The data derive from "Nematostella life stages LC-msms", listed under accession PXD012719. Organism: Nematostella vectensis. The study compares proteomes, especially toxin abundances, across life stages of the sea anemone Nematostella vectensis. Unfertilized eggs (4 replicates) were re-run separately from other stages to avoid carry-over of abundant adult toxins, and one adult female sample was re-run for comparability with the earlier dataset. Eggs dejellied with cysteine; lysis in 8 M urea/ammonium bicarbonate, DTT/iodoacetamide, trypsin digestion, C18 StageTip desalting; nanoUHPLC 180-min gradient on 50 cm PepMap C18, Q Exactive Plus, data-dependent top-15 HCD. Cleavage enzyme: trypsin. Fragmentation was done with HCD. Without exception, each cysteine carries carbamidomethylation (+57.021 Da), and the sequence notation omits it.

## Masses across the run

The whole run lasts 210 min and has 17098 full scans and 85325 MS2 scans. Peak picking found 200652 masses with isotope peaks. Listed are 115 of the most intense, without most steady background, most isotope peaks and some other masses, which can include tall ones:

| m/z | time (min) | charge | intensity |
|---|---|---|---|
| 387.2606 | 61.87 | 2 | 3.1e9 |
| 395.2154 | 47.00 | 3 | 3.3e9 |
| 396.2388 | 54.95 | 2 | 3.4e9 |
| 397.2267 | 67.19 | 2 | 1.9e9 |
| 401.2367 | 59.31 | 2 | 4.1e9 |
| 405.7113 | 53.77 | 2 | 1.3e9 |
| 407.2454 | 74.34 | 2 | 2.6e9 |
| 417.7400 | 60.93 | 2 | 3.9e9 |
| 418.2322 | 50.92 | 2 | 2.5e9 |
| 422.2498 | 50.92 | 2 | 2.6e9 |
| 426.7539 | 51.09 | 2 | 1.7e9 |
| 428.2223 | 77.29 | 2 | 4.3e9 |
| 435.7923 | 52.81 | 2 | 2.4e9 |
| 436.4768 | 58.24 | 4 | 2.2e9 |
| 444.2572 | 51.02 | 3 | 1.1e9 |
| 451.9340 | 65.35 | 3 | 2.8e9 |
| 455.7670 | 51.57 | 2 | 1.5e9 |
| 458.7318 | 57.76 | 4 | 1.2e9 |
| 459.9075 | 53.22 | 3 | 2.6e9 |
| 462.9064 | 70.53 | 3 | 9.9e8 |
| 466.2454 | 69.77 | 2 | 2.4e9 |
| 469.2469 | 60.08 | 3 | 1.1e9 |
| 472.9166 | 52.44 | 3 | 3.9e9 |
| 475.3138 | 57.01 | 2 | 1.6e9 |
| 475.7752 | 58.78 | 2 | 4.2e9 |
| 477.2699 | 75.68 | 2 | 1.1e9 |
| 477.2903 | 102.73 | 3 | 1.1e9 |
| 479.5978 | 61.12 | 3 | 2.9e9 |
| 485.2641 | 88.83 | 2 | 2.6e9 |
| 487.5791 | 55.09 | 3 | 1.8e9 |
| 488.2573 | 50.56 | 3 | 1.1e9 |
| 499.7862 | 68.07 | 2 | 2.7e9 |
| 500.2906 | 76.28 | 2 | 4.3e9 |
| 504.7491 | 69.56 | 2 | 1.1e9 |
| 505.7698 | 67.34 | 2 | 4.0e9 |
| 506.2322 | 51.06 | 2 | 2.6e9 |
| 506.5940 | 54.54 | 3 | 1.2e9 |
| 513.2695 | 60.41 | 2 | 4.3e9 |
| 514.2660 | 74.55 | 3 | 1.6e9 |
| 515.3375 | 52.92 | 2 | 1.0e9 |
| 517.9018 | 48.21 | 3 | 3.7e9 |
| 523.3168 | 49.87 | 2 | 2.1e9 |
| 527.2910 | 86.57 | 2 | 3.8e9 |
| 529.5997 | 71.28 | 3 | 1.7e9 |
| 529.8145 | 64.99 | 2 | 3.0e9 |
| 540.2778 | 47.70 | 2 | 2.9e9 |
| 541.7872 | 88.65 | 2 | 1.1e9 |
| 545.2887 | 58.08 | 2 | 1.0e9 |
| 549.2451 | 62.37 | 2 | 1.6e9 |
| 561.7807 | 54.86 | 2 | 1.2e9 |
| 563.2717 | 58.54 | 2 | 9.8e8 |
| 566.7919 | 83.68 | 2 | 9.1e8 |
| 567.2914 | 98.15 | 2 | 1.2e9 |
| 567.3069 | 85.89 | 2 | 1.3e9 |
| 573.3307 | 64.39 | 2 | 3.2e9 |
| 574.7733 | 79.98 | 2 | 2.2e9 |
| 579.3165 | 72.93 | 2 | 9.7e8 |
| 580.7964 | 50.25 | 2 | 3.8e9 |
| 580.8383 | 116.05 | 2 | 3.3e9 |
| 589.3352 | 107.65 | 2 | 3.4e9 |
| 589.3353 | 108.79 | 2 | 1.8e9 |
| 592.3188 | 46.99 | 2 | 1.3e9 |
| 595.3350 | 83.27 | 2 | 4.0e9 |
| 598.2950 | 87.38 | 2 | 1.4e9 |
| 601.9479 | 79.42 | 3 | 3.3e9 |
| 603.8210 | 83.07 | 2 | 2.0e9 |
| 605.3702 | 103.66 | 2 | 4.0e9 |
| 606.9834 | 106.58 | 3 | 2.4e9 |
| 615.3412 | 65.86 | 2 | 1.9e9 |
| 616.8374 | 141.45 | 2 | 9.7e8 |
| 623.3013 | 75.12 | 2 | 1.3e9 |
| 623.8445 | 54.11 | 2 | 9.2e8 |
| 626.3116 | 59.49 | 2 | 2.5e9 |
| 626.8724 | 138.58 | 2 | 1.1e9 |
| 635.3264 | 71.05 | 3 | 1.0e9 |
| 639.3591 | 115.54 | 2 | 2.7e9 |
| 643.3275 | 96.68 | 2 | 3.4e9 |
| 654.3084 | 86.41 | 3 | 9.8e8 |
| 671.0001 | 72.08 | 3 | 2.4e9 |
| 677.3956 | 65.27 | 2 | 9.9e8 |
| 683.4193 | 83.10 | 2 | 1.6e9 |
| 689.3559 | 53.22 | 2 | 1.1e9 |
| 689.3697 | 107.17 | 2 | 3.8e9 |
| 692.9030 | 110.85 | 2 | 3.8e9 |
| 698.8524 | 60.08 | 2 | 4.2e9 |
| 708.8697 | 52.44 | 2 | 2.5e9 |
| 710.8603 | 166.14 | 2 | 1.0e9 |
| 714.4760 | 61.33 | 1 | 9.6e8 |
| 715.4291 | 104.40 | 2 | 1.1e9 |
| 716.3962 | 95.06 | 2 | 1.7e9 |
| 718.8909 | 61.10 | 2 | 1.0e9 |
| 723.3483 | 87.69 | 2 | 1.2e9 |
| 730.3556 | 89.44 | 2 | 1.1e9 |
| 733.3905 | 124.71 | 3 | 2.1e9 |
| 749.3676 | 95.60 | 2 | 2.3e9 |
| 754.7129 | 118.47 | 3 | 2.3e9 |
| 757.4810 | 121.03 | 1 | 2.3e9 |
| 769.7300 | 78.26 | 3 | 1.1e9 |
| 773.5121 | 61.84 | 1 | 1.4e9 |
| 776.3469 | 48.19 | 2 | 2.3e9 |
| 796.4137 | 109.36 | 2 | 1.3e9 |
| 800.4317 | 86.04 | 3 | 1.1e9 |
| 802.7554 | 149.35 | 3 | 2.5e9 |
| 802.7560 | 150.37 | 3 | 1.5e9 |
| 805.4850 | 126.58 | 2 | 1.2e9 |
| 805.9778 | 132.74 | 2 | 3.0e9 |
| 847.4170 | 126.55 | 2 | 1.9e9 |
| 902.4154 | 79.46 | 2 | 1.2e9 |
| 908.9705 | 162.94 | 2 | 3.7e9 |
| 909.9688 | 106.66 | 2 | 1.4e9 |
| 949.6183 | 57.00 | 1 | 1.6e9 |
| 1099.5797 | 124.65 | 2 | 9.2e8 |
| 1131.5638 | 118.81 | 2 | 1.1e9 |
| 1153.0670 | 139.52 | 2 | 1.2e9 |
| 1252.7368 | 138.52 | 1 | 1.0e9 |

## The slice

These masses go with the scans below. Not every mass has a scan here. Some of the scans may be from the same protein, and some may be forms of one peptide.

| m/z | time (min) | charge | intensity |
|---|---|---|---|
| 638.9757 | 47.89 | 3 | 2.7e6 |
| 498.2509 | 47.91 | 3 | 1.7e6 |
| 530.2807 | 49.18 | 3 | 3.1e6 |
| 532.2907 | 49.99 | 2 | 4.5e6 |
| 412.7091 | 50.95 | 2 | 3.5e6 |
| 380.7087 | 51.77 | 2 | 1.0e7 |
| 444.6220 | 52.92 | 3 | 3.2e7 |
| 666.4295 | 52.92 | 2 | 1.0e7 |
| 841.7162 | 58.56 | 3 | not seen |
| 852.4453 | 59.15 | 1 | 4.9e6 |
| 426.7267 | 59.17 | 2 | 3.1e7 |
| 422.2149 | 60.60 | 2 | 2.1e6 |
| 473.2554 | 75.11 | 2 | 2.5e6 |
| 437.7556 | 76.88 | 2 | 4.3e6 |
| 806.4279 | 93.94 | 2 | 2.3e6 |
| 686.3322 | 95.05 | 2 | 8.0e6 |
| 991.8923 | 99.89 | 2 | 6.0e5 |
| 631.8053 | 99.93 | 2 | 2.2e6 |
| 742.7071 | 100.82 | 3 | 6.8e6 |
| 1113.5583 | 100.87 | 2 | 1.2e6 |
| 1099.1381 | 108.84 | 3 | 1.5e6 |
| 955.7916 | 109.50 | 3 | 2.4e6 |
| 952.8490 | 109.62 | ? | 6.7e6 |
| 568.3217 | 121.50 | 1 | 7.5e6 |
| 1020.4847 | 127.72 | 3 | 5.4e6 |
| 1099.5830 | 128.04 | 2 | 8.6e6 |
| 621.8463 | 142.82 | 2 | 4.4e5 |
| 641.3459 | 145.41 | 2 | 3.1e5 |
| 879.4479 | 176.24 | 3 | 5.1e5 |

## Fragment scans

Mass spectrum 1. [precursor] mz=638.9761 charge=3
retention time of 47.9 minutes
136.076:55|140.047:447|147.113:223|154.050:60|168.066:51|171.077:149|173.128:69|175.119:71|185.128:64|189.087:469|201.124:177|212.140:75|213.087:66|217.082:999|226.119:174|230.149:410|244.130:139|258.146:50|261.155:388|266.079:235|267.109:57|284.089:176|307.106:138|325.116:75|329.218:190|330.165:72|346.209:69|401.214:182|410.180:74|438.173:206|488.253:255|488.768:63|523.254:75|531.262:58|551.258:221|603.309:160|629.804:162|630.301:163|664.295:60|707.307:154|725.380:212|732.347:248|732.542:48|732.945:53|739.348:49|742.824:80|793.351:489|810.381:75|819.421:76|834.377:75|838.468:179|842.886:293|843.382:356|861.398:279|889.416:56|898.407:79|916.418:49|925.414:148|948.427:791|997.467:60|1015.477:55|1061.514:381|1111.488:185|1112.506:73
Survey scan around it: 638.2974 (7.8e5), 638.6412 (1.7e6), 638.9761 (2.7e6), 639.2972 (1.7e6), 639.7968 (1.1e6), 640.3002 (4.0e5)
Sequence: TKVTASSQWDANHSPER picked at isotope +1 - 99%
From: F5/8 type C domain-containing protein (NEMVEDRAFT_v1g239698, A7RP38)
Fragment matches: 175.119 y1, 401.214 y3, 739.348 y6, 810.381 y7, 925.414 y8, 1111.488 y9, 707.307 y12++, 742.824 y13++, 793.351 y14++, 842.886 y15++, 230.149 b2, 329.218 b3, 834.377 y15-NH3++, 212.140 b2-H2O, 861.398 b16-H2O++, 410.180 int(ANHS), 438.173 int(DANH), 843.382 y15++ M+1

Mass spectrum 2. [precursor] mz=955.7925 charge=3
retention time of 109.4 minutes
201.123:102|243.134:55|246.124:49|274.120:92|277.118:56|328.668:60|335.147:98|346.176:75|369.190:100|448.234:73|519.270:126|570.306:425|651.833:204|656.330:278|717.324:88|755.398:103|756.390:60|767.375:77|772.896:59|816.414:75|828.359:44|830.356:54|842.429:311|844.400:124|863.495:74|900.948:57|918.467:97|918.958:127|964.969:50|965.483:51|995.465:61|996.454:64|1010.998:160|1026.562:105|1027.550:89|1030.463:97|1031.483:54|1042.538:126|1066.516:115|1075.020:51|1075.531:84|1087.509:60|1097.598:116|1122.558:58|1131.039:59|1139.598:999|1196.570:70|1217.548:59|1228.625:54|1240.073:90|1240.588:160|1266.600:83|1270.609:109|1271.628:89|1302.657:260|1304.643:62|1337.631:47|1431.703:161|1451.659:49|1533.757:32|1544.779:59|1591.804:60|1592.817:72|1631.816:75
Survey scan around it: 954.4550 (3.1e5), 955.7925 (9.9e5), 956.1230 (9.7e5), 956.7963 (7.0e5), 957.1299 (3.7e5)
Sequence: LSWSNEQGQGFSLEYPSISVHAICR - 99%
From: Methylosome subunit pICln (NEMVEDRAFT_v1g240068, A7RR20)
Fragment matches: 335.147 y2, 448.234 y3, 519.270 y4, 656.330 y5, 328.668 y5++, 755.398 y6, 842.429 y7, 1042.538 y9, 1139.598 y10, 570.306 y10++, 1302.657 y11, 651.833 y11++, 1431.703 y12, 1544.779 y13, 772.896 y13++, 1631.816 y14, 816.414 y14++, 918.467 y16++, 1010.998 y18++, 1075.020 y19++, 1196.570 y21++, 1240.073 y22++, 201.123 b2, 717.324 b6, 1030.463 b9, 1066.516 y19-NH3++, 1131.039 y20-NH3++, 369.190 b3-H2O, 828.359 b7-NH3, 243.134 int(LE), 246.124 int(SW-CO), 274.120 int(SW), 1075.531 y19++ M+1

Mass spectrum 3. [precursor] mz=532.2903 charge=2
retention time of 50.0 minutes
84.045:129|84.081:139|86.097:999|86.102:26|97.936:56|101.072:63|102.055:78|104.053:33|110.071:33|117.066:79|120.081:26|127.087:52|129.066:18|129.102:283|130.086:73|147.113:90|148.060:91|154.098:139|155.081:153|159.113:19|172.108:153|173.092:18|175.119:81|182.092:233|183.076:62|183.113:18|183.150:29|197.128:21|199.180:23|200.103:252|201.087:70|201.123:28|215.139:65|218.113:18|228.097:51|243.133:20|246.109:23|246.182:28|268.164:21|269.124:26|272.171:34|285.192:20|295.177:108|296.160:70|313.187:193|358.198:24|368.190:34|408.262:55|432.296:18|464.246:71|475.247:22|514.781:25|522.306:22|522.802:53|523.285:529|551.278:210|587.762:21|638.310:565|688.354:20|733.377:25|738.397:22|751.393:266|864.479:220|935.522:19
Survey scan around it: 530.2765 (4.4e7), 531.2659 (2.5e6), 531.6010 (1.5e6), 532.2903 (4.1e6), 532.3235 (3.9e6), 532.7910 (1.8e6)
Sequence: QALLSSSTTR - 99%
From: CUB domain-containing protein (NEMVEDRAFT_v1g232647, A7S3L6)
Fragment matches: 175.119 y1, 464.246 y4, 551.278 y5, 638.310 y6, 751.393 y7, 864.479 y8, 935.522 y9, 200.103 b2, 313.187 b3, 733.377 y7-H2O, 182.092 b2-H2O, 183.076 b2-NH3, 295.177 b3-H2O, 296.160 b3-NH3, 408.262 b4-H2O, 101.072 a1, 172.108 a2, 285.192 a3, 523.285 prec-H2O++, 183.113 int(LS-H2O), 201.123 int(LS), 84.045 immonium Q-NH3, 86.097 immonium L/I

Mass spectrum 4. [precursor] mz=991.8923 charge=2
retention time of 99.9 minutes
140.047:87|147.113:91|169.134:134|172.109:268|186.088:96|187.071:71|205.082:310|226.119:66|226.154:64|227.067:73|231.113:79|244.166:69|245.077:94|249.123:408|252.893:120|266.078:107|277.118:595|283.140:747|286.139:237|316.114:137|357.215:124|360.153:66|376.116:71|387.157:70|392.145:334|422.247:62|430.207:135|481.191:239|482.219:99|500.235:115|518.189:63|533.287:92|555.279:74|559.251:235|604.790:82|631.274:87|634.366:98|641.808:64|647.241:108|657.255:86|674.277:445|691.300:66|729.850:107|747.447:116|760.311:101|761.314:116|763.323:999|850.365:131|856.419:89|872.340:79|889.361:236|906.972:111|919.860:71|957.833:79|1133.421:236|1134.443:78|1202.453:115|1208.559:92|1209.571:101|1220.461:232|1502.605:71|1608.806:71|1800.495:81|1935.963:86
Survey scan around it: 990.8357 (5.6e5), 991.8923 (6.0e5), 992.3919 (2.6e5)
Sequence: IGDVDMEEEDSPGQFEDA - 99%
From: Methylosome subunit pICln (NEMVEDRAFT_v1g240068, A7RR20)
Fragment matches: 205.082 y2, 481.191 y4, 763.323 y7, 850.365 y8, 286.139 b3, 500.235 b5, 631.274 b6, 760.311 b7, 889.361 b8, 1133.421 b10, 1220.461 b11, 1502.605 b14, 187.071 y2-H2O, 316.114 y3-H2O, 482.219 b5-H2O, 1202.453 b11-H2O, 283.140 int(PGQ), 376.116 int(DME), 392.145 int(FED), 430.207 int(PGQF), 559.251 int(PGQFE), 674.277 int(PGQFED)

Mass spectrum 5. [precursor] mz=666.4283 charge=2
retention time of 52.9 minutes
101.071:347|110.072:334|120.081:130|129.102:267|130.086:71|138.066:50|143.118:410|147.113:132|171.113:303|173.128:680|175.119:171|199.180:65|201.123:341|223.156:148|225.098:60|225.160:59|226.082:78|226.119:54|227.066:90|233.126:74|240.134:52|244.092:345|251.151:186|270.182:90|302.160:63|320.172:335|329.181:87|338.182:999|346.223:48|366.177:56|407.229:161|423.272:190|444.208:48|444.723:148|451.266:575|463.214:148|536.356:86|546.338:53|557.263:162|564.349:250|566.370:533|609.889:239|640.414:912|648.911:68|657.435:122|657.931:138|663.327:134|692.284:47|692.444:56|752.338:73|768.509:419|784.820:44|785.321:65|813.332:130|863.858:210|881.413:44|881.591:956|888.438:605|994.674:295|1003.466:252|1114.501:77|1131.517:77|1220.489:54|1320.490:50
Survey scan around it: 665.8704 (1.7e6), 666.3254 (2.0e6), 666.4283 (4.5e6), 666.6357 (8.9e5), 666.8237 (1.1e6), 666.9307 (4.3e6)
Sequence: LSHILKPAIIAR - 99%
From: F5/8 type C domain-containing protein (NEMVEDRAFT_v1g239698, A7RP38)
Fragment matches: 175.119 y1, 640.414 y6, 768.509 y7, 881.591 y8, 994.674 y9, 566.370 y10++, 609.889 y11++, 201.123 b2, 338.182 b3, 451.266 b4, 564.349 b5, 692.444 b6, 320.172 b3-H2O, 546.338 b5-H2O, 173.128 a2, 423.272 a4, 536.356 a5, 223.156 int(HI-CO), 225.098 int(SH), 251.151 int(HI), 110.072 immonium H

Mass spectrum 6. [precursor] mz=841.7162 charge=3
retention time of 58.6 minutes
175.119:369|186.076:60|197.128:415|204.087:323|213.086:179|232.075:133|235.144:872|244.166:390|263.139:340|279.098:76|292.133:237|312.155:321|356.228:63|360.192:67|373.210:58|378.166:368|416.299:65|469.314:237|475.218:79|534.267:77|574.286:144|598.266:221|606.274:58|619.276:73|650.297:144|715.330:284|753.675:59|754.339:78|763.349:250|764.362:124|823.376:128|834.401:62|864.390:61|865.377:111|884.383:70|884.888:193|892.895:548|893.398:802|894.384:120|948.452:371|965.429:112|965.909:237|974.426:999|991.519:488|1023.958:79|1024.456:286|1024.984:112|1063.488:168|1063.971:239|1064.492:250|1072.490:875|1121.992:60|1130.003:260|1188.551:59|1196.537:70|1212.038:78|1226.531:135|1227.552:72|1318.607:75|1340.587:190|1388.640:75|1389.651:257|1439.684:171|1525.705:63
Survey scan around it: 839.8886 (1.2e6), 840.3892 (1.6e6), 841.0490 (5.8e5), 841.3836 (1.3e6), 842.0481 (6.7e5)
Sequence: VYDPVYGSDGKNYDNECELKR picked at isotope +2 - 99%
From: Kazal-like domain-containing protein (NEMVEDRAFT_v1g107451, A7S7C6)
Fragment matches: 175.119 y1, 416.299 y3, 834.401 y6, 948.452 y7, 1063.488 y8, 1226.531 y9, 1340.587 y10, 1525.705 y12, 763.349 y12++, 864.390 y14++, 892.895 y15++, 974.426 y16++, 1023.958 y17++, 1072.490 y18++, 715.330 y18+++, 1130.003 y19++, 753.675 y19+++, 263.139 b2, 378.166 b3, 475.218 b4, 574.286 b5, 754.339 y12-H2O++, 884.383 y15-NH3++, 965.429 y16-H2O++, 965.909 y16-NH3++, 1063.971 y18-NH3++, 235.144 a2, 197.128 int(PV), 213.086 int(DP), 279.098 int(YD), 312.155 int(DPV), 360.192 int(PVY), 884.888 y15-NH3++ M+1, 893.398 y15++ M+1, 1024.456 y17++ M+1, 1064.492 y8 M+1

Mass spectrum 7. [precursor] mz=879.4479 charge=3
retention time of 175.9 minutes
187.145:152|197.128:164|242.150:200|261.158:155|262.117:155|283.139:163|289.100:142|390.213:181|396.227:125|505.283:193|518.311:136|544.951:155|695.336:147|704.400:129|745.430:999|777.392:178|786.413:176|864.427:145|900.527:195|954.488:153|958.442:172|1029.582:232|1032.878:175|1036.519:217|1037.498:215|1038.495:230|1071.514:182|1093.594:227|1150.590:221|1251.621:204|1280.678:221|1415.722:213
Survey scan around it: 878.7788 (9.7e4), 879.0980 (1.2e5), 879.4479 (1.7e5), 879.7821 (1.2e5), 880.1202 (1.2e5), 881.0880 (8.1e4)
Sequence: QITAEQATDLLAQTLCQMLQMVK picked at isotope +2 - 85%
From: Ubiquitin carboxyl-terminal hydrolase MINDY (NEMVEDRAFT_v1g100734, A7S1A6)
Fragment matches: 505.283 y4, 1037.498 y8, 1150.590 y9, 1251.621 y10, 242.150 b2, 958.442 b9, 1071.514 b10, 396.227 b4-H2O, 1038.495 y8 M+1

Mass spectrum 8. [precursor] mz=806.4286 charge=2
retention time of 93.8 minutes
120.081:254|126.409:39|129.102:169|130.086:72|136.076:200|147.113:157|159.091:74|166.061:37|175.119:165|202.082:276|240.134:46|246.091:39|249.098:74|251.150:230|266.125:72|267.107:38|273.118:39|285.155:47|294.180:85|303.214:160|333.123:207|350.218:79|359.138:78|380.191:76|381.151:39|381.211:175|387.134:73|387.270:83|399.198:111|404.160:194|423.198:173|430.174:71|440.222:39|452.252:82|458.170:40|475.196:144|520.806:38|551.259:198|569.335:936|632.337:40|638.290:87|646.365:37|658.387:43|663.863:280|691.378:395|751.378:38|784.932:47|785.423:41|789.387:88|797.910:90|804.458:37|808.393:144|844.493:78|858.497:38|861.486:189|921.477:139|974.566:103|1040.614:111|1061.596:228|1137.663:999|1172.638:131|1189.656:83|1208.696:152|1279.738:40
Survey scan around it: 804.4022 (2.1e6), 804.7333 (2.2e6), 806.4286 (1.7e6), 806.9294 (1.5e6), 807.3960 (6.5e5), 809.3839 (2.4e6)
Sequence: SNMAAPPVSVGVDLVR - 99%
From: Katanin p80 WD40 repeat-containing subunit B1 (KATNB1, A7SV12)
Fragment matches: 175.119 y1, 387.270 y3, 658.387 y6, 844.493 y8, 1040.614 y10, 520.806 y10++, 1137.663 y11, 569.335 y11++, 1208.696 y12, 1279.738 y13, 202.082 b2, 333.123 b3, 404.160 b4, 475.196 b5, 387.134 b4-NH3, 458.170 b5-NH3, 797.910 prec-NH3++, 240.134 int(AAP), 246.091 int(NM), 294.180 int(PPV), 381.211 int(PPVS)

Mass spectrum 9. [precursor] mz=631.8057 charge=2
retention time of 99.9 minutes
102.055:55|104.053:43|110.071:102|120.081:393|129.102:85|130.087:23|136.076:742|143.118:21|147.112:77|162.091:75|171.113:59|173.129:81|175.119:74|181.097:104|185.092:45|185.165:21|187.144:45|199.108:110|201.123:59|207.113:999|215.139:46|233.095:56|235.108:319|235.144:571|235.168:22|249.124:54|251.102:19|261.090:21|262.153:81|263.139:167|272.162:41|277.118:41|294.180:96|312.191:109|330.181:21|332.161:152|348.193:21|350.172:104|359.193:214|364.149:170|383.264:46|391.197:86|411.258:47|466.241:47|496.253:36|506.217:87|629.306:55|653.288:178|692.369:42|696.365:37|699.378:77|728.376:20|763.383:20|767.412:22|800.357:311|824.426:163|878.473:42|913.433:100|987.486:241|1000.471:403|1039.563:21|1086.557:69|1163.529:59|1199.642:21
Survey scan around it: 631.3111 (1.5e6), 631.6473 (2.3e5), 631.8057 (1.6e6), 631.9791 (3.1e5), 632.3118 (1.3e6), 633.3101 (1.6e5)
Sequence: VYSLFFDESR - 99%
From: RuvB-like helicase (NEMVEDRAFT_v1g243663, A7S8Z2)
Fragment matches: 175.119 y1, 262.153 y2, 391.197 y3, 506.217 y4, 653.288 y5, 800.357 y6, 913.433 y7, 1000.471 y8, 1163.529 y9, 263.139 b2, 350.172 b3, 332.161 b3-H2O, 235.144 a2, 173.129 int(SL-CO), 201.123 int(SL), 251.102 int(YS), 330.181 int(SLF-H2O), 348.193 int(SLF), 102.055 immonium E, 120.081 immonium F, 136.076 immonium Y

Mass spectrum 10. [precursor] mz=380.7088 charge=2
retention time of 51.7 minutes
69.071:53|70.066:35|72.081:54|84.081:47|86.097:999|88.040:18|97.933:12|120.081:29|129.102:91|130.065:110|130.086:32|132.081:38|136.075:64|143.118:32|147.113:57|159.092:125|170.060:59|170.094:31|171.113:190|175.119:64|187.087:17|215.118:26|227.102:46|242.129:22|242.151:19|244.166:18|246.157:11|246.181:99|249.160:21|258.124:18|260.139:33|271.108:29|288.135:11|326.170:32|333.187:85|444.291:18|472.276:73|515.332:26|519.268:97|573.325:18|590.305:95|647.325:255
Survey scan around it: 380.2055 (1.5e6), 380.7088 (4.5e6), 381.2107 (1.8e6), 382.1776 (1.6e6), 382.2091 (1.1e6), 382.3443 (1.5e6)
Sequence: IGAWSAR - 99%
From: F5/8 type C domain-containing protein (NEMVEDRAFT_v1g239698, A7RP38)
Fragment matches: 175.119 y1, 246.157 y2, 333.187 y3, 519.268 y4, 260.139 y4++, 590.305 y5, 647.325 y6, 171.113 b2, 242.151 b3, 143.118 a2, 258.124 int(AW), 86.097 immonium L/I, 159.092 immonium W

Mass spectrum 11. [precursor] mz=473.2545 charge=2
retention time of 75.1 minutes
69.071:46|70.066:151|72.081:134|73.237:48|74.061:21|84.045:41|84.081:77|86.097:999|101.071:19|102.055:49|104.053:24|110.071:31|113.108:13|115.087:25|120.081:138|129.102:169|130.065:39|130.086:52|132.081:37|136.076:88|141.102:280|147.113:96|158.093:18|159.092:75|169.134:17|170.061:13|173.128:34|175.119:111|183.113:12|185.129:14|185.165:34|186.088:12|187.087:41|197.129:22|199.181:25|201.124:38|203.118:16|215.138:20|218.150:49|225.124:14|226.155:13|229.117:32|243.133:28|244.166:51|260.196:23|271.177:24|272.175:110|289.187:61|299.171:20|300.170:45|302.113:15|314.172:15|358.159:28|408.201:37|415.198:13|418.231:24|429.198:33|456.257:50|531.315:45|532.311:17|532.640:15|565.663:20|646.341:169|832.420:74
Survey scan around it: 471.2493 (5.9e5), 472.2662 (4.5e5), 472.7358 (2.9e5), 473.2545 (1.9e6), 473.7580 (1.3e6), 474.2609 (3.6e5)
Sequence: IWDLEAAK - 99%
From: Katanin p80 WD40 repeat-containing subunit B1 (KATNB1, A7SV12)
Fragment matches: 147.113 y1, 218.150 y2, 289.187 y3, 418.231 y4, 531.315 y5, 646.341 y6, 832.420 y7, 300.170 b2, 415.198 b3, 129.102 y1-H2O, 130.086 y1-NH3, 201.124 y2-NH3, 271.177 y3-H2O, 408.201 y7-NH3++, 272.175 a2, 215.138 int(LE-CO), 225.124 int(LE-H2O), 229.117 int(DL), 243.133 int(LE), 302.113 int(WD), 314.172 int(LEA), 358.159 int(DLE), 429.198 int(DLEA), 84.045 immonium E-H2O, 84.081 immonium K-NH3, 86.097 immonium L/I, 102.055 immonium E, 159.092 immonium W

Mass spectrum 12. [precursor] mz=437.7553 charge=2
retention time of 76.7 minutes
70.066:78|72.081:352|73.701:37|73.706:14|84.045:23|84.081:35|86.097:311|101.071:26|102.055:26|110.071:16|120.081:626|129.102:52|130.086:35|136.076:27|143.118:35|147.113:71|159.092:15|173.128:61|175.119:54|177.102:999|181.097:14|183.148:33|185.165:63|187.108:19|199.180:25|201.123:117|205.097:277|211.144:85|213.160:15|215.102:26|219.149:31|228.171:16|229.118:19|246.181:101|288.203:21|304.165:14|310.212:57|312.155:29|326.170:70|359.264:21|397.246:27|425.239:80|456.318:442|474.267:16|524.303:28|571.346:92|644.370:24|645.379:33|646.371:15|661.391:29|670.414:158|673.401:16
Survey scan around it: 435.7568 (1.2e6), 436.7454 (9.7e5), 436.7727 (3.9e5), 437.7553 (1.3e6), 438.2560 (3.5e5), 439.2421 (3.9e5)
Sequence: GFVDPLVK - 99%
From: F5/8 type C domain-containing protein (NEMVEDRAFT_v1g239698, A7RP38)
Fragment matches: 147.113 y1, 246.181 y2, 359.264 y3, 456.318 y4, 571.346 y5, 670.414 y6, 205.097 b2, 304.165 b3, 129.102 y1-H2O, 130.086 y1-NH3, 228.171 y2-H2O, 177.102 a2, 183.148 int(PL-CO), 185.165 int(LV-CO), 187.108 int(VD-CO), 211.144 int(PL), 213.160 int(LV), 215.102 int(VD), 310.212 int(PLV), 312.155 int(VDP), 326.170 int(DPL), 425.239 int(VDPL), 70.066 immonium P, 72.081 immonium V, 84.081 immonium K-NH3, 86.097 immonium L/I, 120.081 immonium F

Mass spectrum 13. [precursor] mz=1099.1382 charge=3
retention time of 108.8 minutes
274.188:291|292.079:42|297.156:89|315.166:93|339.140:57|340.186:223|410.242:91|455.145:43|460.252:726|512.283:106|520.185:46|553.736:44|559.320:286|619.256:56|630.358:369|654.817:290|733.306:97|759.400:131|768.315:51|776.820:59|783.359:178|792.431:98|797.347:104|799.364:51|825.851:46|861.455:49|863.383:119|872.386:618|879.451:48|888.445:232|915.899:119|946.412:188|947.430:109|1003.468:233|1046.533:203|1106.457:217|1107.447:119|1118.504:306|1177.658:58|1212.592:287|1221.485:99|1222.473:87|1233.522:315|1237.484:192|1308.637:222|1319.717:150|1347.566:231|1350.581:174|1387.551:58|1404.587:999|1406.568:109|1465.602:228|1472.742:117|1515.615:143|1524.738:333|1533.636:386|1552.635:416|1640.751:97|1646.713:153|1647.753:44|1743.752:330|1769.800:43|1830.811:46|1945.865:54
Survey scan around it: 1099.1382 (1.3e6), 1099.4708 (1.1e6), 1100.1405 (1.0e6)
Sequence: FPHQCIYCMLDSPLEGNDDDEEAVGEVR - 99%
From: Methylosome subunit pICln (NEMVEDRAFT_v1g240068, A7RR20)
Fragment matches: 274.188 y2, 460.252 y4, 559.320 y5, 630.358 y6, 759.400 y7, 888.445 y8, 1003.468 y9, 1118.504 y10, 1233.522 y11, 1347.566 y12, 1404.587 y13, 1533.636 y14, 1646.713 y15, 1743.752 y16, 872.386 y16++, 1830.811 y17, 915.899 y17++, 783.359 b6, 1106.457 b8, 553.736 b8++, 1237.484 b9, 619.256 b9++, 1350.581 b10, 1465.602 b11, 733.306 b11++, 1552.635 b12, 776.820 b12++, 1387.551 y13-NH3, 1515.615 y14-H2O, 863.383 y16-H2O++, 768.315 b12-NH3++, 292.079 int(CM), 340.186 int(PLE), 455.145 int(YCM)

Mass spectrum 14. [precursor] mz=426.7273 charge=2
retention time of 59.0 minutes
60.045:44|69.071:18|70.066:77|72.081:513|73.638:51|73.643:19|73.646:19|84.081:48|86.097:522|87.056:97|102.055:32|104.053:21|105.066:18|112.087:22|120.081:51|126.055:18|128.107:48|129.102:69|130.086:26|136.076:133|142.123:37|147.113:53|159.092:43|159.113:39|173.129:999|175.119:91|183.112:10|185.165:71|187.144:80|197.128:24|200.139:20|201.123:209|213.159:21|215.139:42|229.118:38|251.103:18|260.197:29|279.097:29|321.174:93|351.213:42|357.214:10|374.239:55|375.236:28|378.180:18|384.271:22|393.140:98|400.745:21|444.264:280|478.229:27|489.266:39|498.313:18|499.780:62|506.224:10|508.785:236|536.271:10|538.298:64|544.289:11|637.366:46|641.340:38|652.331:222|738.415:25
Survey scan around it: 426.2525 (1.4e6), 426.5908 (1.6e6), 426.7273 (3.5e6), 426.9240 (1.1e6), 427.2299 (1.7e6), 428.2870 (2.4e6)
Sequence: SIYDNLK - 98%
From: ATP synthase subunit d, mitochondrial (NEMVEDRAFT_v1g191692, A7SNG9)
Fragment matches: 147.113 y1, 260.197 y2, 374.239 y3, 489.266 y4, 652.331 y5, 201.123 b2, 129.102 y1-H2O, 130.086 y1-NH3, 357.214 y3-NH3, 183.112 b2-H2O, 60.045 a1, 173.129 a2, 251.103 int(YD-CO), 279.097 int(YD), 393.140 int(YDN), 506.224 int(IYDN), 84.081 immonium K-NH3, 86.097 immonium L/I, 87.056 immonium N, 136.076 immonium Y

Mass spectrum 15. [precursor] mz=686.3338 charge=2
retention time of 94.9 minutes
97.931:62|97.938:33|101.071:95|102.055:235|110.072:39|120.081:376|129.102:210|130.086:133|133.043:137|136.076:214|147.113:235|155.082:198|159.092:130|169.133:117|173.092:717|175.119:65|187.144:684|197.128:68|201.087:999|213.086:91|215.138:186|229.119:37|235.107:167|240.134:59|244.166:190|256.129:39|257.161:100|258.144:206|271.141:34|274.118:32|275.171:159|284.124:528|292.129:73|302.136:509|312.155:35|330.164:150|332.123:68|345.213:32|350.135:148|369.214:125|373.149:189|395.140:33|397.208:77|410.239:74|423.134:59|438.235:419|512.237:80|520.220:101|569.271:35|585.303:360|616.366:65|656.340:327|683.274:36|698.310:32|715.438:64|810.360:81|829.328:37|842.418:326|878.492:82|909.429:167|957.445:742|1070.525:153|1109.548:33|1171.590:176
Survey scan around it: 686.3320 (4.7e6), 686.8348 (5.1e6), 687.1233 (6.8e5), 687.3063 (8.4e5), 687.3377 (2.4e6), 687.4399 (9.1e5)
Sequence: AETIDWAFYQK - 99%
From: ATP synthase subunit d, mitochondrial (NEMVEDRAFT_v1g191692, A7SNG9)
Fragment matches: 147.113 y1, 275.171 y2, 438.235 y3, 585.303 y4, 656.340 y5, 842.418 y6, 957.445 y7, 1070.525 y8, 201.087 b2, 302.136 b3, 129.102 y1-H2O, 130.086 y1-NH3, 257.161 y2-H2O, 258.144 y2-NH3, 284.124 b3-H2O, 397.208 b4-H2O, 512.237 b5-H2O, 698.310 b6-H2O, 173.092 a2, 187.144 int(TI-CO), 197.128 int(TI-H2O), 215.138 int(TI), 229.119 int(ID), 292.129 int(YQ), 312.155 int(TID-H2O), 330.164 int(TID), 373.149 int(DWA), 520.220 int(DWAF), 101.071 immonium Q, 102.055 immonium E, 120.081 immonium F, 136.076 immonium Y, 159.092 immonium W

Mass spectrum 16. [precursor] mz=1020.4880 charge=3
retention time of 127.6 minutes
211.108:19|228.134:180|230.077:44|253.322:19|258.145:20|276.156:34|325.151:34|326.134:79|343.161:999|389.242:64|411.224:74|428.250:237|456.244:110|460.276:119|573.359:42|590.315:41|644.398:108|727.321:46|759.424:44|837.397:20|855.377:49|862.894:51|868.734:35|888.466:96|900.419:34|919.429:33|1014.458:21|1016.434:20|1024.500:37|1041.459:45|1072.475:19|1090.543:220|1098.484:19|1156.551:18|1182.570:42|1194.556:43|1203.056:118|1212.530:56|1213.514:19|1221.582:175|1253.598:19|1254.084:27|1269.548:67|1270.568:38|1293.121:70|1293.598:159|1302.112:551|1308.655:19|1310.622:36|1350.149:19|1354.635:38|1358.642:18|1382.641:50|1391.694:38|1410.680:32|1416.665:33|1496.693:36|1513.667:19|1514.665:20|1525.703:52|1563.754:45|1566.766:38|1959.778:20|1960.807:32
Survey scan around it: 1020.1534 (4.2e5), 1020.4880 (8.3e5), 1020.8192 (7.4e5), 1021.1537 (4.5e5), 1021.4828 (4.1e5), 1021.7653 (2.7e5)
Sequence: no confident match

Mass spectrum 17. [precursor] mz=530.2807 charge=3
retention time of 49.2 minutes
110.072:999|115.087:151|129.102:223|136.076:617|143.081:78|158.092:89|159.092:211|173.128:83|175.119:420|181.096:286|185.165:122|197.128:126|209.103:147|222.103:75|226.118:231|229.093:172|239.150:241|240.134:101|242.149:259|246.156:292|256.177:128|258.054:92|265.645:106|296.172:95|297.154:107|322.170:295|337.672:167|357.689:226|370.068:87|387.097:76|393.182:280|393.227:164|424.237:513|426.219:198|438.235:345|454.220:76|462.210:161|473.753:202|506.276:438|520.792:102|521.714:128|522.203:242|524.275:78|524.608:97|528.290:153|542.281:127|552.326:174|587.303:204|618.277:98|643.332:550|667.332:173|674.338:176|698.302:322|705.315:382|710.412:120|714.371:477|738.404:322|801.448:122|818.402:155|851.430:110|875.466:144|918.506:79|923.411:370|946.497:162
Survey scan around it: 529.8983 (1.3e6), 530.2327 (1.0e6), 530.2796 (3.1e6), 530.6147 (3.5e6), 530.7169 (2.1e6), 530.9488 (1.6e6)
Sequence: VRPQAWHAHISMR - 99%
From: F5/8 type C domain-containing protein (NEMVEDRAFT_v1g239698, A7RP38)
Fragment matches: 175.119 y1, 506.276 y4, 643.332 y5, 322.170 y5++, 714.371 y6, 357.689 y6++, 851.430 y7, 426.219 y7++, 667.332 y11++, 256.177 b2, 552.326 b5, 738.404 b6, 875.466 b7, 438.235 b7++, 946.497 b8, 473.753 b8++, 542.281 b9++, 158.092 y1-NH3, 239.150 b2-NH3, 710.412 a6, 918.506 a8, 524.275 prec-H2O+++, 524.608 prec-NH3+++, 209.103 int(HA), 226.118 int(PQ), 297.154 int(PQA), 110.072 immonium H, 159.092 immonium W

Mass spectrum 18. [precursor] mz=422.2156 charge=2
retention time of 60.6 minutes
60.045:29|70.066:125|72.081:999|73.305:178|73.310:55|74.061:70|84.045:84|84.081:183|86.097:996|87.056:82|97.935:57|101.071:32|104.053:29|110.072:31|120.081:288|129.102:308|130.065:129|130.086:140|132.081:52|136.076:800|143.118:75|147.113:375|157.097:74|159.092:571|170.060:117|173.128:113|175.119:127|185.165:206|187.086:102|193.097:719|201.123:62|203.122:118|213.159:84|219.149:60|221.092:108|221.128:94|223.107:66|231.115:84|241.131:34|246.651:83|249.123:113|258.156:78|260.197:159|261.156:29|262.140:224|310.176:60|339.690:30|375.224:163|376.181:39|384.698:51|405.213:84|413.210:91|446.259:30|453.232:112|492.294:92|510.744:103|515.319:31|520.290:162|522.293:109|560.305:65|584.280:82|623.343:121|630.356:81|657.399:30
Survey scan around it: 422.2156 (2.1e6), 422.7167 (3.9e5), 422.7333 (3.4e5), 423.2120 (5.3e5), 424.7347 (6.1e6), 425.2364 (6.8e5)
Sequence: GYTFIDK - 99%
From: Uncharacterized protein (NEMVEDRAFT_v1g207979, A7S7H1)
Fragment matches: 147.113 y1, 262.140 y2, 375.224 y3, 522.293 y4, 623.343 y5, 221.092 b2, 129.102 y1-H2O, 130.086 y1-NH3, 384.698 y6-H2O++, 193.097 a2, 413.210 prec-H2O++, 221.128 int(TF-CO), 231.115 int(TF-H2O), 249.123 int(TF), 74.061 immonium T, 84.081 immonium K-NH3, 86.097 immonium L/I, 120.081 immonium F, 136.076 immonium Y

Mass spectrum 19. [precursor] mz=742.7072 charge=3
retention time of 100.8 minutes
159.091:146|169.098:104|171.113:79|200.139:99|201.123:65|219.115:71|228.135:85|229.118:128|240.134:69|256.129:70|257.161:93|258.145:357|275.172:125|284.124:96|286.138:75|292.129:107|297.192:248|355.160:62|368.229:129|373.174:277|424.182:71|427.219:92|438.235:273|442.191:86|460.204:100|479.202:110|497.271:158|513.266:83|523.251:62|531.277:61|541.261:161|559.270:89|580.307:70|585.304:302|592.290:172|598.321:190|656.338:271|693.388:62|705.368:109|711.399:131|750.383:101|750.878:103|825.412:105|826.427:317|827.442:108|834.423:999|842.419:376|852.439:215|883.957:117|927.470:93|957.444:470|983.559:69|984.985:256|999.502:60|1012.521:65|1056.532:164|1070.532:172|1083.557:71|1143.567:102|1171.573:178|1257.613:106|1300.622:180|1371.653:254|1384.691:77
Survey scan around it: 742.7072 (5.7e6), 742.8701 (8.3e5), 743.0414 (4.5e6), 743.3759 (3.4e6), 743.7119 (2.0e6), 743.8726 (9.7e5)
Compared with scan 15, the neutral mass is about 854.45 Da heavier. The peaks in common include scan 15's y2, y3, y4, y5, y6, y7 and y8.
Sequence: SGLDSVPAKAETIDWAFYQK - 99%
From: ATP synthase subunit d, mitochondrial (NEMVEDRAFT_v1g191692, A7SNG9)
Fragment matches: 275.172 y2, 438.235 y3, 585.304 y4, 656.338 y5, 842.419 y6, 957.444 y7, 1070.532 y8, 1171.573 y9, 1300.622 y10, 1371.653 y11, 750.383 y12++, 834.423 y14++, 883.957 y15++, 927.470 y16++, 984.985 y17++, 258.145 b3, 373.174 b4, 460.204 b5, 559.270 b6, 1384.691 b14, 257.161 y2-H2O, 825.412 y14-H2O++, 240.134 b3-H2O, 355.160 b4-H2O, 442.191 b5-H2O, 541.261 b6-H2O, 531.277 a6, 169.098 int(PA), 171.113 int(GL), 200.139 int(AK), 201.123 int(LD-CO), 229.118 int(LD), 286.138 int(GLD), 292.129 int(YQ), 297.192 int(PAK), 368.229 int(PAKA), 497.271 int(PAKAE), 598.321 int(PAKAET), 159.091 immonium W, 750.878 y12++ M+1

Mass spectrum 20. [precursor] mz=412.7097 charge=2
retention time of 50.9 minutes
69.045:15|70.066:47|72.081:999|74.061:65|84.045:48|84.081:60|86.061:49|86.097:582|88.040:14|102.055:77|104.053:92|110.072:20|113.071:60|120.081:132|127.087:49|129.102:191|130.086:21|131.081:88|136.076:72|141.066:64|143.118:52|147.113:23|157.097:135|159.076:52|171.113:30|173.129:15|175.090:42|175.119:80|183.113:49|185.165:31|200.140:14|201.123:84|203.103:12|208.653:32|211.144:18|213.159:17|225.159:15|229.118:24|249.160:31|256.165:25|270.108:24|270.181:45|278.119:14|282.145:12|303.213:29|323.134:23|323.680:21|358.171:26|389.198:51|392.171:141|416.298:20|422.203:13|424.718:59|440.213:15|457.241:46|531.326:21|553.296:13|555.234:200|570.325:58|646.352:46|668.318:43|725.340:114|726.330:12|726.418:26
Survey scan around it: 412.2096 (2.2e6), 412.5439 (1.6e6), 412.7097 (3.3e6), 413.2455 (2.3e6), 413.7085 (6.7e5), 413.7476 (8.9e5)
Sequence: VGLYGCR - 99%
From: F5/8 type C domain-containing protein (NEMVEDRAFT_v1g239698, A7RP38)
Fragment matches: 175.119 y1, 392.171 y3, 555.234 y4, 278.119 y4++, 668.318 y5, 725.340 y6, 157.097 b2, 270.181 b3, 129.102 a2, 143.118 int(GL-CO), 171.113 int(GL), 72.081 immonium V, 86.097 immonium L/I, 136.076 immonium Y

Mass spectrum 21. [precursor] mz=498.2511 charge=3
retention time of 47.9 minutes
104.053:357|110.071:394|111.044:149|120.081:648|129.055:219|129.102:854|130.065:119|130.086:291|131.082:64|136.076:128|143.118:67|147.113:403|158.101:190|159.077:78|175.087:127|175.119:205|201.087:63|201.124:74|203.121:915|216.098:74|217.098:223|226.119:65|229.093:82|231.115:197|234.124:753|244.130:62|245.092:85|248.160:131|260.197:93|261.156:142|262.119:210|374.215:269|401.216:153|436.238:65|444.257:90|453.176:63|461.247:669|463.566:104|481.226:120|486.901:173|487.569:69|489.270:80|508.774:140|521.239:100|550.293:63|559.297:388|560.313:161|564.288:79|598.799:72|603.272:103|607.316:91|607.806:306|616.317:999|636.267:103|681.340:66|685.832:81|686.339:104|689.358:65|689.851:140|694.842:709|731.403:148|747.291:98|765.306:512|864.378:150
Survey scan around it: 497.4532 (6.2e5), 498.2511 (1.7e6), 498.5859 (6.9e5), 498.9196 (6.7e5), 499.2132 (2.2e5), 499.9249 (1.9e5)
Sequence: NFNTERPPTTSTK - 99%
From: Katanin p80 WD40 repeat-containing subunit B1 (KATNB1, A7SV12)
Fragment matches: 147.113 y1, 248.160 y2, 436.238 y4, 731.403 y7, 444.257 y8++, 508.774 y9++, 559.297 y10++, 616.317 y11++, 689.851 y12++, 262.119 b2, 129.102 y1-H2O, 130.086 y1-NH3, 550.293 y10-H2O++, 607.316 y11-H2O++, 607.806 y11-NH3++, 681.340 y12-NH3++, 245.092 b2-NH3, 234.124 a2, 120.081 immonium F

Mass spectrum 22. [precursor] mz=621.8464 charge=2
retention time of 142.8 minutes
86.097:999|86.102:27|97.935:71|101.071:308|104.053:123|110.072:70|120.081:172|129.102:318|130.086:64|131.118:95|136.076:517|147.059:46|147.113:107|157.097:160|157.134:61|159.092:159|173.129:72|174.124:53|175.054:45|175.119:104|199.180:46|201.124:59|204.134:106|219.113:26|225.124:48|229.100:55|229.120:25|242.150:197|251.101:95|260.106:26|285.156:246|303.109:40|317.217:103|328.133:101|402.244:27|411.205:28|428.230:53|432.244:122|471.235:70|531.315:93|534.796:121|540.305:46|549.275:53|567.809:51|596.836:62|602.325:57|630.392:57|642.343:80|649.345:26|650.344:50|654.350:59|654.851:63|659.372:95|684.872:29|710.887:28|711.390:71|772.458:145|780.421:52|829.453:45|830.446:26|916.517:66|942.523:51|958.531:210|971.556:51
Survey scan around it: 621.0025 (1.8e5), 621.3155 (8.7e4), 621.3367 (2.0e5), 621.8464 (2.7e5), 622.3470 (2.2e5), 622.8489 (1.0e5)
Sequence: (carb)-LQWLQVDLGK - 90%
From: F5/8 type C domain-containing protein (NEMVEDRAFT_v1g239698, A7RP38)
Fragment matches: 147.113 y1, 204.134 y2, 317.217 y3, 432.244 y4, 531.315 y5, 659.372 y6, 772.458 y7, 958.531 y8, 157.097 b1, 285.156 b2, 471.235 b3, 130.086 y1-NH3, 642.343 y6-NH3, 534.796 y9-H2O++, 129.102 a1, 201.124 int(DL-CO), 229.120 int(DL), 242.150 int(LQ), 428.230 int(QWL), 86.097 immonium L/I, 101.071 immonium Q, 159.092 immonium W

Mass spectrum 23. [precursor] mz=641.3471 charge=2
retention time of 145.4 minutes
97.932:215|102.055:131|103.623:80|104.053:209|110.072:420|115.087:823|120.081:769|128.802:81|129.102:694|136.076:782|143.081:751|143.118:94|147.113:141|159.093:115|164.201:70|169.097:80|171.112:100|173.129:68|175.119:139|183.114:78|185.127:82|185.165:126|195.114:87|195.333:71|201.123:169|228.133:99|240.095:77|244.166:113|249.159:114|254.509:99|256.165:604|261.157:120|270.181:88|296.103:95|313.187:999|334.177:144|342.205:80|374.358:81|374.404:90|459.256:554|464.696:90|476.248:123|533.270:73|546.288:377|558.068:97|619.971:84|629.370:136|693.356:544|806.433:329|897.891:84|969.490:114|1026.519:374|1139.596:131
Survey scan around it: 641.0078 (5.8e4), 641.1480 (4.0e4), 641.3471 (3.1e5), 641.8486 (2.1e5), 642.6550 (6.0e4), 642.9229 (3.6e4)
Sequence: (carb)-VLGYIFSPTNK - 90%
From: CUB domain-containing protein (NEMVEDRAFT_v1g232647, A7S3L6)
Fragment matches: 147.113 y1, 261.157 y2, 459.256 y4, 546.288 y5, 693.356 y6, 806.433 y7, 969.490 y8, 1026.519 y9, 1139.596 y10, 143.081 b1, 256.165 b2, 313.187 b3, 476.248 b4, 129.102 y1-H2O, 115.087 a1, 143.118 int(LG-CO), 171.112 int(LG), 334.177 int(LGY), 120.081 immonium F, 136.076 immonium Y

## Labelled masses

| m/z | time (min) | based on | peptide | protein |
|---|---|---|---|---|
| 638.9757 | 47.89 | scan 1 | TKVTASSQWDANHSPER picked at isotope +1 | F5/8 type C domain-containing protein (A7RP38) |
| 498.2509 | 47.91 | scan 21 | NFNTERPPTTSTK | KATNB1 |
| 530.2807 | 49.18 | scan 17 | VRPQAWHAHISMR | F5/8 type C domain-containing protein (A7RP38) |
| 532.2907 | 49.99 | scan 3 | QALLSSSTTR | CUB domain-containing protein (A7S3L6) |
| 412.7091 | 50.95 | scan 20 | VGLYGCR | F5/8 type C domain-containing protein (A7RP38) |
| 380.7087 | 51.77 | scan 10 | IGAWSAR | F5/8 type C domain-containing protein (A7RP38) |
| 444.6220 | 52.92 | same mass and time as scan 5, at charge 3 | LSHILKPAIIAR | F5/8 type C domain-containing protein (A7RP38) |
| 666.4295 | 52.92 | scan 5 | LSHILKPAIIAR | F5/8 type C domain-containing protein (A7RP38) |
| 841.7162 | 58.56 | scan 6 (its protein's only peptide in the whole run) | VYDPVYGSDGKNYDNECELKR picked at isotope +2 | Kazal-like domain-containing protein (A7S7C6) (rests on one peptide) |
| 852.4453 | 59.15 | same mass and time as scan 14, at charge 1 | SIYDNLK | ATP synthase subunit d, mitochondrial (A7SNG9) |
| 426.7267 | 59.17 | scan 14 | SIYDNLK | ATP synthase subunit d, mitochondrial (A7SNG9) |
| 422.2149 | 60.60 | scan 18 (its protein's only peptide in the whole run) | GYTFIDK | Uncharacterized protein (A7S7H1) (rests on one peptide) |
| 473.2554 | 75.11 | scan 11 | IWDLEAAK | KATNB1 |
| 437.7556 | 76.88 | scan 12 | GFVDPLVK | F5/8 type C domain-containing protein (A7RP38) |
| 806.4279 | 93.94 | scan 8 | SNMAAPPVSVGVDLVR | KATNB1 |
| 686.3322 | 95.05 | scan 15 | AETIDWAFYQK | ATP synthase subunit d, mitochondrial (A7SNG9) |
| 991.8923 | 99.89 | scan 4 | IGDVDMEEEDSPGQFEDA | Methylosome subunit pICln (A7RR20) |
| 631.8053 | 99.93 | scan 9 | VYSLFFDESR | RuvB-like helicase (A7S8Z2) |
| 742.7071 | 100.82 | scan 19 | SGLDSVPAKAETIDWAFYQK | ATP synthase subunit d, mitochondrial (A7SNG9) |
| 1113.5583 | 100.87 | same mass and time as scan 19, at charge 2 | SGLDSVPAKAETIDWAFYQK | ATP synthase subunit d, mitochondrial (A7SNG9) |
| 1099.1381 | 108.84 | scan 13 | FPHQCIYCMLDSPLEGNDDDEEAVGEVR | Methylosome subunit pICln (A7RR20) |
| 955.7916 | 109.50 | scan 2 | LSWSNEQGQGFSLEYPSISVHAICR | Methylosome subunit pICln (A7RR20) |
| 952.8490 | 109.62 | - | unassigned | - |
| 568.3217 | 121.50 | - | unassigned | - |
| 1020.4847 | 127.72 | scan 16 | unassigned | - |
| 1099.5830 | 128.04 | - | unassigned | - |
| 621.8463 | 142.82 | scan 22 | (carb)-LQWLQVDLGK | F5/8 type C domain-containing protein (A7RP38) |
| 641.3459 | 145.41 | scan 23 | (carb)-VLGYIFSPTNK | CUB domain-containing protein (A7S3L6) |
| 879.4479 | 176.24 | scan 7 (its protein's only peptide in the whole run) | QITAEQATDLLAQTLCQMLQMVK picked at isotope +2 | Ubiquitin carboxyl-terminal hydrolase MINDY (A7S1A6) (rests on one peptide) |

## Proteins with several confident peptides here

- Scans 1, 5, 10, 12, 17, 20 and 22: 7 peptides of F5/8 type C domain-containing protein (NEMVEDRAFT_v1g239698, A7RP38). These scans cover residues 128-135, 144-160, 172-178, 244-255, 259-278 and 342-351 of its 762 residues.
- Scans 2, 4 and 13: 3 peptides of Methylosome subunit pICln (NEMVEDRAFT_v1g240068, A7RR20). These scans cover residues 42-66, 71-98 and 182-199 of its 199 residues.
- Scans 3 and 23: 2 peptides of CUB domain-containing protein (NEMVEDRAFT_v1g232647, A7S3L6). These scans cover residues 33-43 and 158-167 of its 233 residues.
- Scans 8, 11 and 21: 3 peptides of Katanin p80 WD40 repeat-containing subunit B1 (KATNB1, A7SV12). These scans cover residues 87-94, 340-352 and 622-637 of its 686 residues.
- Scans 14, 15 and 19: 3 peptides of ATP synthase subunit d, mitochondrial (NEMVEDRAFT_v1g191692, A7SNG9). These scans cover residues 33-59 of its 157 residues.